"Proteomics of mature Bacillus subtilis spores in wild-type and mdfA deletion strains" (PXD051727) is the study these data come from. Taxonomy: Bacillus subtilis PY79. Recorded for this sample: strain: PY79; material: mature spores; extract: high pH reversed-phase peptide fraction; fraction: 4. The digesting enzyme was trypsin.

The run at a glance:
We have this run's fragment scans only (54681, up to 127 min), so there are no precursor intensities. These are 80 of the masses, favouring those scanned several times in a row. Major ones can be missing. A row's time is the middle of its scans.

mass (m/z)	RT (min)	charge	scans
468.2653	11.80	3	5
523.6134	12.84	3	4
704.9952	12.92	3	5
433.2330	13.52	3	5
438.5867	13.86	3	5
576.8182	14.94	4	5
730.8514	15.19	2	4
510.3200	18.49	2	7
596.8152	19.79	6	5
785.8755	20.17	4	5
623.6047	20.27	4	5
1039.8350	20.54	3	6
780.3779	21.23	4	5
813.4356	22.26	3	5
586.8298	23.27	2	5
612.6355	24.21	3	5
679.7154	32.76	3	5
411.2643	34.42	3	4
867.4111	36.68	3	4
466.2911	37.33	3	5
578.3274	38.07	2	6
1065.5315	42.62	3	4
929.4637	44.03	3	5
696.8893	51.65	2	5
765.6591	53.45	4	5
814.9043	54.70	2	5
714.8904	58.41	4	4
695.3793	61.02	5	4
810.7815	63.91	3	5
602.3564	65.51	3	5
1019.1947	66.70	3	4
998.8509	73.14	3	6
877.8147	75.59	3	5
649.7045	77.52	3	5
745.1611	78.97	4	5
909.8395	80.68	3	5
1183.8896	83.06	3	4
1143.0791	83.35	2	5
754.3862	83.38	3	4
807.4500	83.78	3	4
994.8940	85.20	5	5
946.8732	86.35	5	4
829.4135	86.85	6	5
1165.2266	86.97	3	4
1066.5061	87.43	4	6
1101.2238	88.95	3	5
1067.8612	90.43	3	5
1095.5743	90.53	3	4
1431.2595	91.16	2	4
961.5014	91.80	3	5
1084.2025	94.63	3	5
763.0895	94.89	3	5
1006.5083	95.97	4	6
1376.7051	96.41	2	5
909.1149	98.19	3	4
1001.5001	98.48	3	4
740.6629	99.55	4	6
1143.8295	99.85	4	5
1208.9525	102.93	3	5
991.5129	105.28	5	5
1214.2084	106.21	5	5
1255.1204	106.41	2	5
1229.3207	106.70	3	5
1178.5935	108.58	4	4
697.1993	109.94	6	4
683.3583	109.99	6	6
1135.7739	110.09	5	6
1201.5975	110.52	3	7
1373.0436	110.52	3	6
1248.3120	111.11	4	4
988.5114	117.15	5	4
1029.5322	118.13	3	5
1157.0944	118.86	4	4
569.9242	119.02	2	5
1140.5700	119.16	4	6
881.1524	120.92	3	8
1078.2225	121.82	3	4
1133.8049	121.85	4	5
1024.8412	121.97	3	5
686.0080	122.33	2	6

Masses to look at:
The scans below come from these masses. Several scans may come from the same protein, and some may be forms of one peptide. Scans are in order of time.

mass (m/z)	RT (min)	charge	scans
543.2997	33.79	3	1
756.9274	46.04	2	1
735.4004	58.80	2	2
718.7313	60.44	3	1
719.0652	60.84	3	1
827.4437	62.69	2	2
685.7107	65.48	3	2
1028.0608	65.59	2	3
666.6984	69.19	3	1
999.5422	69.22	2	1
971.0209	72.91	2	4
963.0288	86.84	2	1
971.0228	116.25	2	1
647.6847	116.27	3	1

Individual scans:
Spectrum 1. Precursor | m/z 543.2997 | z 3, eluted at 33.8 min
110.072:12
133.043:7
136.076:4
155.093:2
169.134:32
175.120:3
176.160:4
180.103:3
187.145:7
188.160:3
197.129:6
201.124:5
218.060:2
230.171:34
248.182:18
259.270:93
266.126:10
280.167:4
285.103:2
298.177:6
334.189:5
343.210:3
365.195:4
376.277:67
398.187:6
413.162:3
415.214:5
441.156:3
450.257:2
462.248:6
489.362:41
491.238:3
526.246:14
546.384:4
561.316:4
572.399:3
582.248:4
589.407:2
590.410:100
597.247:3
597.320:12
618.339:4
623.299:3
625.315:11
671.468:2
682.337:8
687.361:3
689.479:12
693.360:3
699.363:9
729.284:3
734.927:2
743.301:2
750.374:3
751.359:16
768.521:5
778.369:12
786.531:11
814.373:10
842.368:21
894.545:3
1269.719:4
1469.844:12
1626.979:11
Annotated peaks: y1 376.277 | y2 489.362 | y3 590.410 | y4 689.479 | y5 786.531 | b3 398.187 | b4 526.246 | b5 625.315 | b6 682.337 | b7 842.368 | y3-H2O 572.399 | y4-H2O 671.468 | y5-H2O 768.521 | b2-CH4SO 197.129 | b3-CH4SO 334.189 | b4-CH4SO 462.248 | b5-CH4SO 561.316 | b6-CH4SO 618.339 | b7-CH4SO 778.369 | a5 597.320 | a7 814.373 | int VT 201.124 | int GC[Carbamidomethyl] 218.060 | int HQ 266.126 | int PVT-H2O 280.167 | int M[Oxidation]H 285.103 | int PVT 298.177 | int HQV 365.195 | int M[Oxidation]HQ 413.162 | imm(H) 110.072 | imm(C(cam)) 133.043 | intact tag 230.171
Leading candidate: LM[Oxidation]HQVGC[Carbamidomethyl]PVTIK[TMT6plex], near certain

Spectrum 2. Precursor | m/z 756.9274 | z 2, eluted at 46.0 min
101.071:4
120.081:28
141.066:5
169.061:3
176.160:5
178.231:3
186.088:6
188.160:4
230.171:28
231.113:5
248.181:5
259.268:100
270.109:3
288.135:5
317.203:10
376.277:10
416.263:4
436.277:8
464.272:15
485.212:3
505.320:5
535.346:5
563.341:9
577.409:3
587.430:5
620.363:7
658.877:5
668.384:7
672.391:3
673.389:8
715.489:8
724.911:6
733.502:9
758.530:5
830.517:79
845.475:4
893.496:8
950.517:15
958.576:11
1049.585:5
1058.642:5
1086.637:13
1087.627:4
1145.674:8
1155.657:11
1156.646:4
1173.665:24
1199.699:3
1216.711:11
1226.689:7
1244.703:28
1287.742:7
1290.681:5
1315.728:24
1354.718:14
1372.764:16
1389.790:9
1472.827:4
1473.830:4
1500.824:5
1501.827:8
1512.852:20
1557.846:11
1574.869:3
Annotated peaks: y1 376.277 | y2 505.320 | y3 668.384 | y5 893.496 | y6 950.517 | y7 1049.585 | b1 317.203 | b2 464.272 | b3 563.341 | b4 620.363 | b6 845.475 | a2 436.277 | a3 535.346 | precursor 1512.852 | imm(Q) 101.071 | imm(F) 120.081 | intact tag 230.171
Leading candidate: [TMT6plex]-SFVGPQYEK[TMT6plex], near certain

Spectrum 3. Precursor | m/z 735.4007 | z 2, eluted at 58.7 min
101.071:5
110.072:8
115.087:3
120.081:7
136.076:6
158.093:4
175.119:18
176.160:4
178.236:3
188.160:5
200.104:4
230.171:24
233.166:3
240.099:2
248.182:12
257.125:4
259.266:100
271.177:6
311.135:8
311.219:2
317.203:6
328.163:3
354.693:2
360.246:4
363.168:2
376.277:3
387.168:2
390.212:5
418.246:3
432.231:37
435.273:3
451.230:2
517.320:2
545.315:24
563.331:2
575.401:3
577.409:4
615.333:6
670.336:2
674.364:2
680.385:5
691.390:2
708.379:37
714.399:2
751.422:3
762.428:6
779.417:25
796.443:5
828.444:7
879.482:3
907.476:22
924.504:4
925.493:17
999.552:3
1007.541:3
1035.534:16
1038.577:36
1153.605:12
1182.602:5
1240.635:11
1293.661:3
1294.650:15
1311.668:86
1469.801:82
Annotated peaks: y1 175.119 | y3 435.273 | y4 563.331 | y5 691.390 | y6 762.428 | y7 925.493 | y8 1038.577 | y9 1153.605 | b1 317.203 | b2 432.231 | b3 545.315 | b4 708.379 | b5 779.417 | b6 907.476 | b7 1035.534 | b8 1182.602 | y1-NH3 158.093 | y2-NH3 271.177 | y3-NH3 418.246 | y5-NH3 674.364 | a3 517.320 | a4 680.385 | a5 751.422 | a6 879.482 | a7 1007.541 | precursor 1469.801 | int AQQ 328.163 | int YAQ 363.168 | imm(Q) 101.071 | imm(F) 120.081 | imm(Y) 136.076 | intact tag 230.171
Leading candidate: [TMT6plex]-SDIYAQQFLR, near certain

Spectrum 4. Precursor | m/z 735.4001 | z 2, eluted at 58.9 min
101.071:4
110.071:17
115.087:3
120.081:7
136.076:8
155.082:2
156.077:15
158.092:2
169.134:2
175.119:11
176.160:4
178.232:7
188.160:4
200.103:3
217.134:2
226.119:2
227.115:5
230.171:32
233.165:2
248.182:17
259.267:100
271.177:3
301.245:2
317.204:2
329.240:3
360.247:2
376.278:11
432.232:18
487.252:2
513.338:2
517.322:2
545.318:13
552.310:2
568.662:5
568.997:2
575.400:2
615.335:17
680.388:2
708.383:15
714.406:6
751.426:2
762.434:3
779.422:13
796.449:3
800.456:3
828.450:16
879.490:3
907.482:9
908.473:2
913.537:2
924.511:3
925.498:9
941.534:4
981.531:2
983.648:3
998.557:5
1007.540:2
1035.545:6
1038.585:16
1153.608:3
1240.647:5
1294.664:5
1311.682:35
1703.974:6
The same precursor as scan 3 and at about the same time. The peaks in common include scan 3's b5, b6, b7, y1, y6, y7, y8 and y9.
Annotated peaks: y1 175.119 | y6 762.434 | y7 925.498 | y8 1038.585 | y9 1153.608 | b1 317.204 | b2 432.232 | b3 545.318 | b4 708.383 | b5 779.422 | b6 907.482 | b7 1035.545 | y1-NH3 158.092 | y2-NH3 271.177 | y7-NH3 908.473 | a3 517.322 | a4 680.388 | a5 751.426 | a6 879.490 | a7 1007.540 | imm(Q) 101.071 | imm(F) 120.081 | imm(Y) 136.076 | intact tag 230.171
Leading candidate: [TMT6plex]-SDIYAQQFLR, near certain

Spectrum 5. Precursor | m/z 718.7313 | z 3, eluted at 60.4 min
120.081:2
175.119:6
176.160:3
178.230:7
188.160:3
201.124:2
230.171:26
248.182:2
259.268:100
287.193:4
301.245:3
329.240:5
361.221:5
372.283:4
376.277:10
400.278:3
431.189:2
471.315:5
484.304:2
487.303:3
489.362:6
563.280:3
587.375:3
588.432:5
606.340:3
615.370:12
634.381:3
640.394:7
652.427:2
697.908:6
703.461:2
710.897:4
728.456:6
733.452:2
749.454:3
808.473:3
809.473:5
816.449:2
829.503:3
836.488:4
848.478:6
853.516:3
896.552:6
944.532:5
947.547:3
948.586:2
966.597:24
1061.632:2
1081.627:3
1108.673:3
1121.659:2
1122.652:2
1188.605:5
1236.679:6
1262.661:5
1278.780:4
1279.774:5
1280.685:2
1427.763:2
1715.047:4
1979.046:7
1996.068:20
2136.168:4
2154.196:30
Annotated peaks: y1 175.119 | y5 853.516 | y6 966.597 | y7 1081.627 | b1 287.193 | b2 400.278 | b4 615.370 | b5 728.456 | b6 829.503 | b7 944.532 | b9 1188.605 | y4-NH3 749.454 | y5-NH3 836.488 | y6-H2O 948.586 | a2 372.283 | a4 587.375 | precursor 2154.196 | imm(F) 120.081 | intact tag 230.171
Leading candidate: [TMT6plex]-GISQITDEDISFSK[TMT6plex]R, near certain

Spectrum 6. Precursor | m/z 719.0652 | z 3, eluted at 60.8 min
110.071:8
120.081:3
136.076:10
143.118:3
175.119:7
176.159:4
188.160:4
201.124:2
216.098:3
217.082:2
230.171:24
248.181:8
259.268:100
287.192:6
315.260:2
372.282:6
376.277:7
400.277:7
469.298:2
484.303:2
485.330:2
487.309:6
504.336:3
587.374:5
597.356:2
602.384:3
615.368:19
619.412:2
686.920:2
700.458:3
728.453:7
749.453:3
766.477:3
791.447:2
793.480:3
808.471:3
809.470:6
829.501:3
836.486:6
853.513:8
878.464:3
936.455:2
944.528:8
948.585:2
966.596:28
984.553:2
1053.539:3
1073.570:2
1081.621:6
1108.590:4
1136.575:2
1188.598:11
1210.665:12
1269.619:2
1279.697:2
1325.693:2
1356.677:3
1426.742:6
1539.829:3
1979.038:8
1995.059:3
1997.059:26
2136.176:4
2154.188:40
Annotated peaks: y1 175.119 | y3 619.412 | y4 766.477 | y5 853.513 | y6 966.596 | y7 1081.621 | y8 1210.665 | y9 1325.693 | y10 1426.742 | y11 1539.829 | b1 287.192 | b2 400.277 | b3 487.309 | b4 615.368 | b5 728.453 | b6 829.501 | b7 944.528 | b8 1073.570 | b9 1188.598 | y3-NH3 602.384 | y4-NH3 749.453 | y5-NH3 836.486 | y6-H2O 948.585 | b3-H2O 469.298 | b4-H2O 597.356 | a2 372.282 | a4 587.374 | a5 700.458 | precursor 2154.188 | imm(F) 120.081 | intact tag 230.171
Leading candidate: [TMT6plex]-GISQITDEDISFSK[TMT6plex]R with an M+1 precursor, near certain

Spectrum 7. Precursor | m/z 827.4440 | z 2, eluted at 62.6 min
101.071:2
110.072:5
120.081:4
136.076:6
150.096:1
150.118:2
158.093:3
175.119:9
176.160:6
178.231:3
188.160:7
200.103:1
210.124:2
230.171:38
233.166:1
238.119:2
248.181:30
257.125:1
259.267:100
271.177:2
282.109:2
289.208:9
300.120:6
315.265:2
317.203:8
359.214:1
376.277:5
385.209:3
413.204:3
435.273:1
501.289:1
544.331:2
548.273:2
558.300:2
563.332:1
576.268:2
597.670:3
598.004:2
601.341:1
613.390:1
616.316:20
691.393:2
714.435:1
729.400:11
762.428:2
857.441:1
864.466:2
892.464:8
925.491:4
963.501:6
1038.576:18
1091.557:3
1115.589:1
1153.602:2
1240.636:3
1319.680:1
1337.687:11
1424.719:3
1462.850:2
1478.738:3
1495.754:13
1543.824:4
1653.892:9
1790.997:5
Against scan 3, the neutral mass is about 184.09 Da heavier. Shared peaks include scan 3's y1, y3, y4, y5, y6, y7, y8 and y9. Shifted by that mass: that scan's b2 to 616.316 (b4 here), b3 to 729.400 (b5 here), b4 to 892.464 (b6 here), b5 to 963.501 (b7 here), b6 to 1091.557 (b8 here).
Annotated peaks: y1 175.119 | y3 435.273 | y4 563.332 | y5 691.393 | y6 762.428 | y7 925.491 | y8 1038.576 | y9 1153.602 | y10 1240.636 | y11 1337.687 | b1 317.203 | b3 501.289 | b4 616.316 | b5 729.400 | b6 892.464 | b7 963.501 | b8 1091.557 | y1-NH3 158.093 | y2-NH3 271.177 | y11-H2O 1319.680 | a1 289.208 | a6 864.466 | precursor 1653.892 | int PSD-H2O 282.109 | int PSD 300.120 | int PSDI 413.204 | int PSDIY 576.268 | imm(Q) 101.071 | imm(F) 120.081 | imm(Y) 136.076 | intact tag 230.171
Leading candidate: [TMT6plex]-SPSDIYAQQFLR, near certain

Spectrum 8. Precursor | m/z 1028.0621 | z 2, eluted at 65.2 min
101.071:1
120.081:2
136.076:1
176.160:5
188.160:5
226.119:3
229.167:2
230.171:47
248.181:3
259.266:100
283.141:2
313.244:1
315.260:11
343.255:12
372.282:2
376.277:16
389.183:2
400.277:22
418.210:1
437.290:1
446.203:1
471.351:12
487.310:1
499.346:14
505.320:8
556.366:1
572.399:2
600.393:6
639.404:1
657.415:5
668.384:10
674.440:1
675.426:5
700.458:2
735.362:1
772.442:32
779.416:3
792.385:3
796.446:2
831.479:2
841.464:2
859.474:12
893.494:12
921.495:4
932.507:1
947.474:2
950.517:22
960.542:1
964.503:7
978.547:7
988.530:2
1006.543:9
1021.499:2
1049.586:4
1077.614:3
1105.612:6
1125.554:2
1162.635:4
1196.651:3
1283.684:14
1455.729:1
Relative to scan 2, this peptide measures about 542.27 Da heavier. Recurring here: scan 2's y1, y2, y3, y5, y6 and y7. Moved by the same mass: that scan's b1 to 859.474 (b7 here), b2 to 1006.543 (b8 here), b3 to 1105.612 (b9 here), b4 to 1162.635 (b10 here).
Annotated peaks: y1 376.277 | y2 505.320 | y3 668.384 | y4 796.446 | y5 893.494 | y6 950.517 | y7 1049.586 | y8 1196.651 | y9 1283.684 | y11 1455.729 | b1 343.255 | b2 400.277 | b3 499.346 | b4 600.393 | b5 657.415 | b6 772.442 | b7 859.474 | b8 1006.543 | b9 1105.612 | b10 1162.635 | y2-H2O 487.310 | y4-NH3 779.416 | y6-H2O 932.507 | b5-H2O 639.404 | b7-H2O 841.464 | b8-H2O 988.530 | a1 315.260 | a2 372.282 | a3 471.351 | a4 572.399 | a7 831.479 | a8 978.547 | a9 1077.614 | int PQ 226.119 | int GPQ 283.141 | int PQY 389.183 | int GPQY 446.203 | imm(Q) 101.071 | imm(F) 120.081 | imm(Y) 136.076 | intact tag 230.171
Leading candidate: [TMT6plex]-LGVTGN[Deamidated]SFVGPQYEK[TMT6plex], near certain

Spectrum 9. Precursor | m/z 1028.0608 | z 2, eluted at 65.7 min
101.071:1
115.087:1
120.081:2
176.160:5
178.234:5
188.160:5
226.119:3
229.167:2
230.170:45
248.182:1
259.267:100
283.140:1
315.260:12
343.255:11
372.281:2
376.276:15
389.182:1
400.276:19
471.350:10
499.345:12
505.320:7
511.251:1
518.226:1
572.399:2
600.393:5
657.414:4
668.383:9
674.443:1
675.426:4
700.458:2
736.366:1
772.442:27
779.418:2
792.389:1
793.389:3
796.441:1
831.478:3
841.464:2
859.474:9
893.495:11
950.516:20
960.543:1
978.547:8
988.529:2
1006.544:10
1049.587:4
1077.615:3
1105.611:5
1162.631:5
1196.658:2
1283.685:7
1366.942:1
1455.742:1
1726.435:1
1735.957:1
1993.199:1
The same precursor as scan 8. Shared peaks include that scan's y3, y4, y5, y6, y7, y8, y9 and y11.
Annotated peaks: y1 376.276 | y2 505.320 | y3 668.383 | y4 796.441 | y5 893.495 | y6 950.516 | y7 1049.587 | y8 1196.658 | y9 1283.685 | y11 1455.742 | b1 343.255 | b2 400.276 | b3 499.345 | b4 600.393 | b5 657.414 | b6 772.442 | b7 859.474 | b8 1006.544 | b9 1105.611 | b10 1162.631 | y4-NH3 779.418 | b7-H2O 841.464 | b8-H2O 988.529 | a1 315.260 | a2 372.281 | a3 471.350 | a4 572.399 | a7 831.478 | a8 978.547 | a9 1077.615 | int PQ 226.119 | int GPQ 283.140 | int PQY 389.182 | int PQYE 518.226 | imm(Q) 101.071 | imm(F) 120.081 | intact tag 230.170
Leading candidate: [TMT6plex]-LGVTGN[Deamidated]SFVGPQYEK[TMT6plex], near certain

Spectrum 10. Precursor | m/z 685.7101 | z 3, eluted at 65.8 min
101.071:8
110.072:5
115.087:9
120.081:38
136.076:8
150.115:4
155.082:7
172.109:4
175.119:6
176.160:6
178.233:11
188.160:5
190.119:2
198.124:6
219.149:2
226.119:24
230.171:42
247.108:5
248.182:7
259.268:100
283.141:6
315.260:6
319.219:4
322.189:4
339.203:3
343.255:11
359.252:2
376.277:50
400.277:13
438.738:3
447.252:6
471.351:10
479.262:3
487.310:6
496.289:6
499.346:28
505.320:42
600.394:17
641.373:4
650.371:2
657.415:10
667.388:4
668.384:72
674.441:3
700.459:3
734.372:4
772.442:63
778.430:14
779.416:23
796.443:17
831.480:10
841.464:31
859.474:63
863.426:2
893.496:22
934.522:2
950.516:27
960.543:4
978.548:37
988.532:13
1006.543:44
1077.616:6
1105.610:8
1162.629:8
The same neutral mass as scan 8, in a different charge state. The peaks in common include scan 8's b9, b10, y1, y2, y3, y4, y5 and y6.
Annotated peaks: y1 376.277 | y2 505.320 | y3 668.384 | y4 796.443 | y5 893.496 | y5++ 447.252 | y6 950.516 | b1 343.255 | b2 400.277 | b3 499.346 | b4 600.394 | b5 657.415 | b6 772.442 | b7 859.474 | b8 1006.543 | b9 1105.610 | b10 1162.629 | y1-NH3 359.252 | y2-H2O 487.310 | y3-H2O 650.371 | y4-H2O 778.430 | y4-NH3 779.416 | y5-NH3++ 438.738 | b7-H2O 841.464 | b8-H2O 988.532 | a1 315.260 | a3 471.351 | a7 831.480 | a8 978.548 | a9 1077.616 | int GP 155.082 | int PQ-CO 198.124 | int PQ 226.119 | int GPQ 283.141 | imm(Q) 101.071 | imm(F) 120.081 | imm(Y) 136.076 | intact tag 230.171
Leading candidate: [TMT6plex]-LGVTGN[Deamidated]SFVGPQYEK[TMT6plex], near certain

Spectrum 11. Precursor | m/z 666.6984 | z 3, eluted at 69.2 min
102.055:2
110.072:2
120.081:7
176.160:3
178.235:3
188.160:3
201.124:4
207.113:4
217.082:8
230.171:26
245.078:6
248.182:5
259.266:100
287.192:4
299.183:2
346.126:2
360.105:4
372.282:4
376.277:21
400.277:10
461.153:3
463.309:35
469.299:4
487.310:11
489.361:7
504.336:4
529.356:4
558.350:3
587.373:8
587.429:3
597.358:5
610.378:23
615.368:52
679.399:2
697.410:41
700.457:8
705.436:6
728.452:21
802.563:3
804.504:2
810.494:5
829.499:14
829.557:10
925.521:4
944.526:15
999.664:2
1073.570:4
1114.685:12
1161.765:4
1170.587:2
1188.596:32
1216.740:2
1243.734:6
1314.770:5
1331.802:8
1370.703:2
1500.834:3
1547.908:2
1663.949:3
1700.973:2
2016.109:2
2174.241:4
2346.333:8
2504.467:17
Compared with scan 5, this peptide measures about 156.10 Da lighter. Shared peaks include scan 5's b1, b2, b4, b5, b6, b7 and b9. Shifted by that mass: scan 5's y5 to 697.410 (y4 here), y6 to 810.494 (y5 here), y7 to 925.521 (y6 here).
Annotated peaks: y1 376.277 | y2 463.309 | y3 610.378 | y4 697.410 | y5 810.494 | y6 925.521 | b1 287.192 | b2 400.277 | b3 487.310 | b4 615.368 | b5 728.452 | b6 829.499 | b7 944.526 | b8 1073.570 | b9 1188.596 | y4-H2O 679.399 | b3-H2O 469.299 | b4-H2O 597.358 | b9-H2O 1170.587 | b11-H2O 1370.703 | a2 372.282 | a4 587.373 | a5 700.457 | int IS 201.124 | int TD 217.082 | int DE 245.078 | int TDE 346.126 | int DED 360.105 | int TDED 461.153 | imm(E) 102.055 | imm(F) 120.081 | intact tag 230.171
Leading candidate: [TMT6plex]-GISQITDEDISFSK[TMT6plex], near certain

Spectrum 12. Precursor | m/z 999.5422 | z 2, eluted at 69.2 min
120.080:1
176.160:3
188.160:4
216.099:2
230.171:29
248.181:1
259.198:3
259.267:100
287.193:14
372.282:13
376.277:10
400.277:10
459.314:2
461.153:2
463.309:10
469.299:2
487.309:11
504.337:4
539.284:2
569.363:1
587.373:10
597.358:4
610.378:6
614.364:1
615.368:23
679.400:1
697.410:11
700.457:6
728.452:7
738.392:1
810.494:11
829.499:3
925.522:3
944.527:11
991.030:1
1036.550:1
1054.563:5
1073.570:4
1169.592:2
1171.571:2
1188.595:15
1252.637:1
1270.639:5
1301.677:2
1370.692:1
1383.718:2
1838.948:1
The same neutral mass as scan 11, at another charge and at about the same time. The peaks in common include scan 11's b8, b9, y1, y2, y3, y4, y5 and y6.
Annotated peaks: y1 376.277 | y2 463.309 | y3 610.378 | y4 697.410 | y5 810.494 | y6 925.522 | y7 1054.563 | y8 1169.592 | y9 1270.639 | y10 1383.718 | b1 287.193 | b2 400.277 | b3 487.309 | b4 615.368 | b5 728.452 | b6 829.499 | b7 944.527 | b8 1073.570 | b9 1188.595 | b10 1301.677 | y4-H2O 679.400 | y7-H2O 1036.550 | y9-H2O 1252.637 | b3-H2O 469.299 | b4-H2O 597.358 | b9-NH3 1171.571 | b11-H2O 1370.692 | a1 259.198 | a2 372.282 | a3 459.314 | a4 587.373 | a5 700.457 | precursor-NH3++ 991.030 | int SQ 216.099 | int TDED 461.153 | imm(F) 120.080 | intact tag 230.171
Leading candidate: [TMT6plex]-GISQITDEDISFSK[TMT6plex], near certain

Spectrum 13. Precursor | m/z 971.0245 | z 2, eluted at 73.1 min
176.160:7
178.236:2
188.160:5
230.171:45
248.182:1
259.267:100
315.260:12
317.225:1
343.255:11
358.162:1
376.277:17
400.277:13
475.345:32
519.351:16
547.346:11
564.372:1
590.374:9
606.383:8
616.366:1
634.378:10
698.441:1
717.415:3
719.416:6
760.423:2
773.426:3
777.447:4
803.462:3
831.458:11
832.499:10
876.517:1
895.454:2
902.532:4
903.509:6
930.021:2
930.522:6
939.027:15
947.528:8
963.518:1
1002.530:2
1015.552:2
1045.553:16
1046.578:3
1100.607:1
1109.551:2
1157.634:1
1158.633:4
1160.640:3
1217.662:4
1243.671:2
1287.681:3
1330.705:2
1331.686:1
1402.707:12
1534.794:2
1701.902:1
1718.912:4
Annotated peaks: y1 376.277 | y2 475.345 | y3 590.374 | y4 719.416 | y5 832.499 | y6 947.528 | y8 1160.640 | b1 343.255 | b2 400.277 | b3 547.346 | b4 634.378 | b6 895.454 | b8 1109.551 | y9-CH4SO 1243.671 | y10-CH4SO 1330.705 | y12-CH4SO 1534.794 | b4-H2O 616.366 | b5-CH4SO 717.415 | b6-CH4SO 831.458 | b7-CH4SO 930.522 | b8-CH4SO 1045.553 | b9-CH4SO 1158.633 | b10-CH4SO 1287.681 | b11-CH4SO 1402.707 | a1 315.260 | a3 519.351 | a4 606.383 | precursor-CH4SO++ 939.027 | int DLE 358.162 | intact tag 230.171
Leading candidate: [TMT6plex]-LGFSM[Oxidation]NVDLEDVK[TMT6plex], near certain

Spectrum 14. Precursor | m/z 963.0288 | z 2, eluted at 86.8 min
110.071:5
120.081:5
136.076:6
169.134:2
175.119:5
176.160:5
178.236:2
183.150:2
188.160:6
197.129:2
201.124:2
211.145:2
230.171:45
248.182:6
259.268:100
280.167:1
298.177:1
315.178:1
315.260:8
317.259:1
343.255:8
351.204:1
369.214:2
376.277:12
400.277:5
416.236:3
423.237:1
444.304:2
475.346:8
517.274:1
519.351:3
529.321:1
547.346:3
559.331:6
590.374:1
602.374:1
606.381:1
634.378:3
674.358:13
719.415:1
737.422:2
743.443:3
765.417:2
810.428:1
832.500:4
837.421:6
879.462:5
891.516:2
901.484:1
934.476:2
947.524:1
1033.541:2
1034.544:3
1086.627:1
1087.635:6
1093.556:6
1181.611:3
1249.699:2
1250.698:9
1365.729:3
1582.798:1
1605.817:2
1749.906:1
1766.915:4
Relative to scan 13, the neutral mass is about 15.99 Da lighter. The peaks in common include that scan's b3, b4, y1, y2, y3, y4, y5 and y6. Moved by the same mass: scan 13's b6 to 879.462, b8 to 1093.556.
Annotated peaks: y1 376.277 | y2 475.346 | y3 590.374 | y4 719.415 | y5 832.500 | y6 947.524 | y12 1582.798 | b1 343.255 | b2 400.277 | b3 547.346 | b4 634.378 | b5 765.417 | b6 879.462 | b8 1093.556 | a1 315.260 | a3 519.351 | a4 606.381 | a5 737.422 | imm(F) 120.081 | intact tag 230.171
Leading candidate: [TMT6plex]-LGFSMNVDLEDVK[TMT6plex], near certain
Further peaks fit a co-eluting peptide: [TMT6plex]-LTDDYPVFPISAVTR, 2+, precursor 962.02. Ions: y1 175.119 | b2 444.304 | b3 559.331 | b4 674.358 | y7 743.443 | b5 837.421 | b6 934.476 | b7 1033.541 | y10 1086.627 | y11 1249.699

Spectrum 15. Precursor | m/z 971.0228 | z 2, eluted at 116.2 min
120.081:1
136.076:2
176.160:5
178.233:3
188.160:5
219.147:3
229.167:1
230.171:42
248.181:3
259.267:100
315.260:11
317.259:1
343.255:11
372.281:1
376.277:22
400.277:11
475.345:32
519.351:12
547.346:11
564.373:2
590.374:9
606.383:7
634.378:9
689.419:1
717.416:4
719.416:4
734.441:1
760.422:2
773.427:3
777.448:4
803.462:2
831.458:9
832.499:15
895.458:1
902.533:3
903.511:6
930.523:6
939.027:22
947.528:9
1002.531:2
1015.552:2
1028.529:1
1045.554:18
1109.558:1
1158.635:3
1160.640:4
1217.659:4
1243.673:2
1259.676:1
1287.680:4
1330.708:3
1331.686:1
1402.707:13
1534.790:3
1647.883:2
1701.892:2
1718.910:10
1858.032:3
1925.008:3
Same precursor as scan 13, but 43 min later. The peaks in common include that scan's b8, y1, y2, y3, y4, y5, y6 and y8.
Annotated peaks: y1 376.277 | y2 475.345 | y3 590.374 | y4 719.416 | y5 832.499 | y6 947.528 | y8 1160.640 | b1 343.255 | b2 400.277 | b3 547.346 | b4 634.378 | b6 895.458 | b8 1109.558 | y9-CH4SO 1243.673 | y10-CH4SO 1330.708 | y12-CH4SO 1534.790 | b5-CH4SO 717.416 | b6-CH4SO 831.458 | b7-CH4SO 930.523 | b8-CH4SO 1045.554 | b9-CH4SO 1158.635 | b10-CH4SO 1287.680 | b11-CH4SO 1402.707 | a1 315.260 | a2 372.281 | a3 519.351 | a4 606.383 | precursor-CH4SO++ 939.027 | imm(F) 120.081 | intact tag 230.171
Leading candidate: [TMT6plex]-LGFSM[Oxidation]NVDLEDVK[TMT6plex], near certain

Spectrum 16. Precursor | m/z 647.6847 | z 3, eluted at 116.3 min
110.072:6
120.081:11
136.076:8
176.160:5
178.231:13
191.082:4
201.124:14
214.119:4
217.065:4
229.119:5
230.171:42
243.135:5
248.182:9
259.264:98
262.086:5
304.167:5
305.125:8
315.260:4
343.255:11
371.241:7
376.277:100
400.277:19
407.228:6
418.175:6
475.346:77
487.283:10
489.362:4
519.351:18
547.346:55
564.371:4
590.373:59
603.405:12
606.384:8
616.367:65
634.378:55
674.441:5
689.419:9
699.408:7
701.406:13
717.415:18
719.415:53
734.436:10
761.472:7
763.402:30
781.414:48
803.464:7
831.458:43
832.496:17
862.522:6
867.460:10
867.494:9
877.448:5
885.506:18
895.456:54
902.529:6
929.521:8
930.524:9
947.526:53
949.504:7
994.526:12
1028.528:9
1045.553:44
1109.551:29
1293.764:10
Same neutral mass as scan 15, at another charge and at about the same time. Shared peaks include scan 15's b6, b8, y1, y2, y3, y4, y5 and y6.
Annotated peaks: y1 376.277 | y2 475.346 | y3 590.373 | y4 719.415 | y5 832.496 | y6 947.526 | b1 343.255 | b2 400.277 | b3 547.346 | b4 634.378 | b5 781.414 | b6 895.456 | b7 994.526 | b8 1109.551 | y4-H2O 701.406 | y6-H2O 929.521 | b4-H2O 616.367 | b5-CH4SO 717.415 | b5-H2O 763.402 | b6-CH4SO 831.458 | b6-H2O 877.448 | b7-CH4SO 930.524 | b8-CH4SO 1045.553 | a1 315.260 | a3 519.351 | a4 606.384 | a6 867.460 | int DL-CO 201.124 | int NV 214.119 | int DL 229.119 | int LE 243.135 | int M[Oxidation]N 262.086 | imm(F) 120.081 | intact tag 230.171
Leading candidate: [TMT6plex]-LGFSM[Oxidation]NVDLEDVK[TMT6plex], near certain

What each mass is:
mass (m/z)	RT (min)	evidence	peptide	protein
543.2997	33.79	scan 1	LM[Oxidation]HQVGC[Carbamidomethyl]PVTIK[TMT6plex]	hom
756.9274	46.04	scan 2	[TMT6plex]-SFVGPQYEK[TMT6plex]	hom
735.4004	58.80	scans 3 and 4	[TMT6plex]-SDIYAQQFLR	hom
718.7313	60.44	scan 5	[TMT6plex]-GISQITDEDISFSK[TMT6plex]R	hom
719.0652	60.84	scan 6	[TMT6plex]-GISQITDEDISFSK[TMT6plex]R with an M+1 precursor	hom
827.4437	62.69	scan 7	[TMT6plex]-SPSDIYAQQFLR	hom
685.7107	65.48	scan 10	[TMT6plex]-LGVTGN[Deamidated]SFVGPQYEK[TMT6plex]	hom
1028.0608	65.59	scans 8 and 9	[TMT6plex]-LGVTGN[Deamidated]SFVGPQYEK[TMT6plex]	hom
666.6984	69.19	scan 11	[TMT6plex]-GISQITDEDISFSK[TMT6plex]	hom
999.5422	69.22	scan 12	[TMT6plex]-GISQITDEDISFSK[TMT6plex]	hom
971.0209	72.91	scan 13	[TMT6plex]-LGFSM[Oxidation]NVDLEDVK[TMT6plex]	hom
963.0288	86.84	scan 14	[TMT6plex]-LGFSMNVDLEDVK[TMT6plex]	hom
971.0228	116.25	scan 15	[TMT6plex]-LGFSM[Oxidation]NVDLEDVK[TMT6plex]	hom
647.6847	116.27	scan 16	[TMT6plex]-LGFSM[Oxidation]NVDLEDVK[TMT6plex]	hom

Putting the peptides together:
- Scans 1, 2, 3, 4, 5, 6, 7, 8, 9, 10, 11, 12, 13, 14, 15 and 16: 8 peptides of Homoserine dehydrogenase (hom, P19582). These scans cover residues 29-40, 212-224, 227-241, 323-337 and 341-352 of its 433 residues.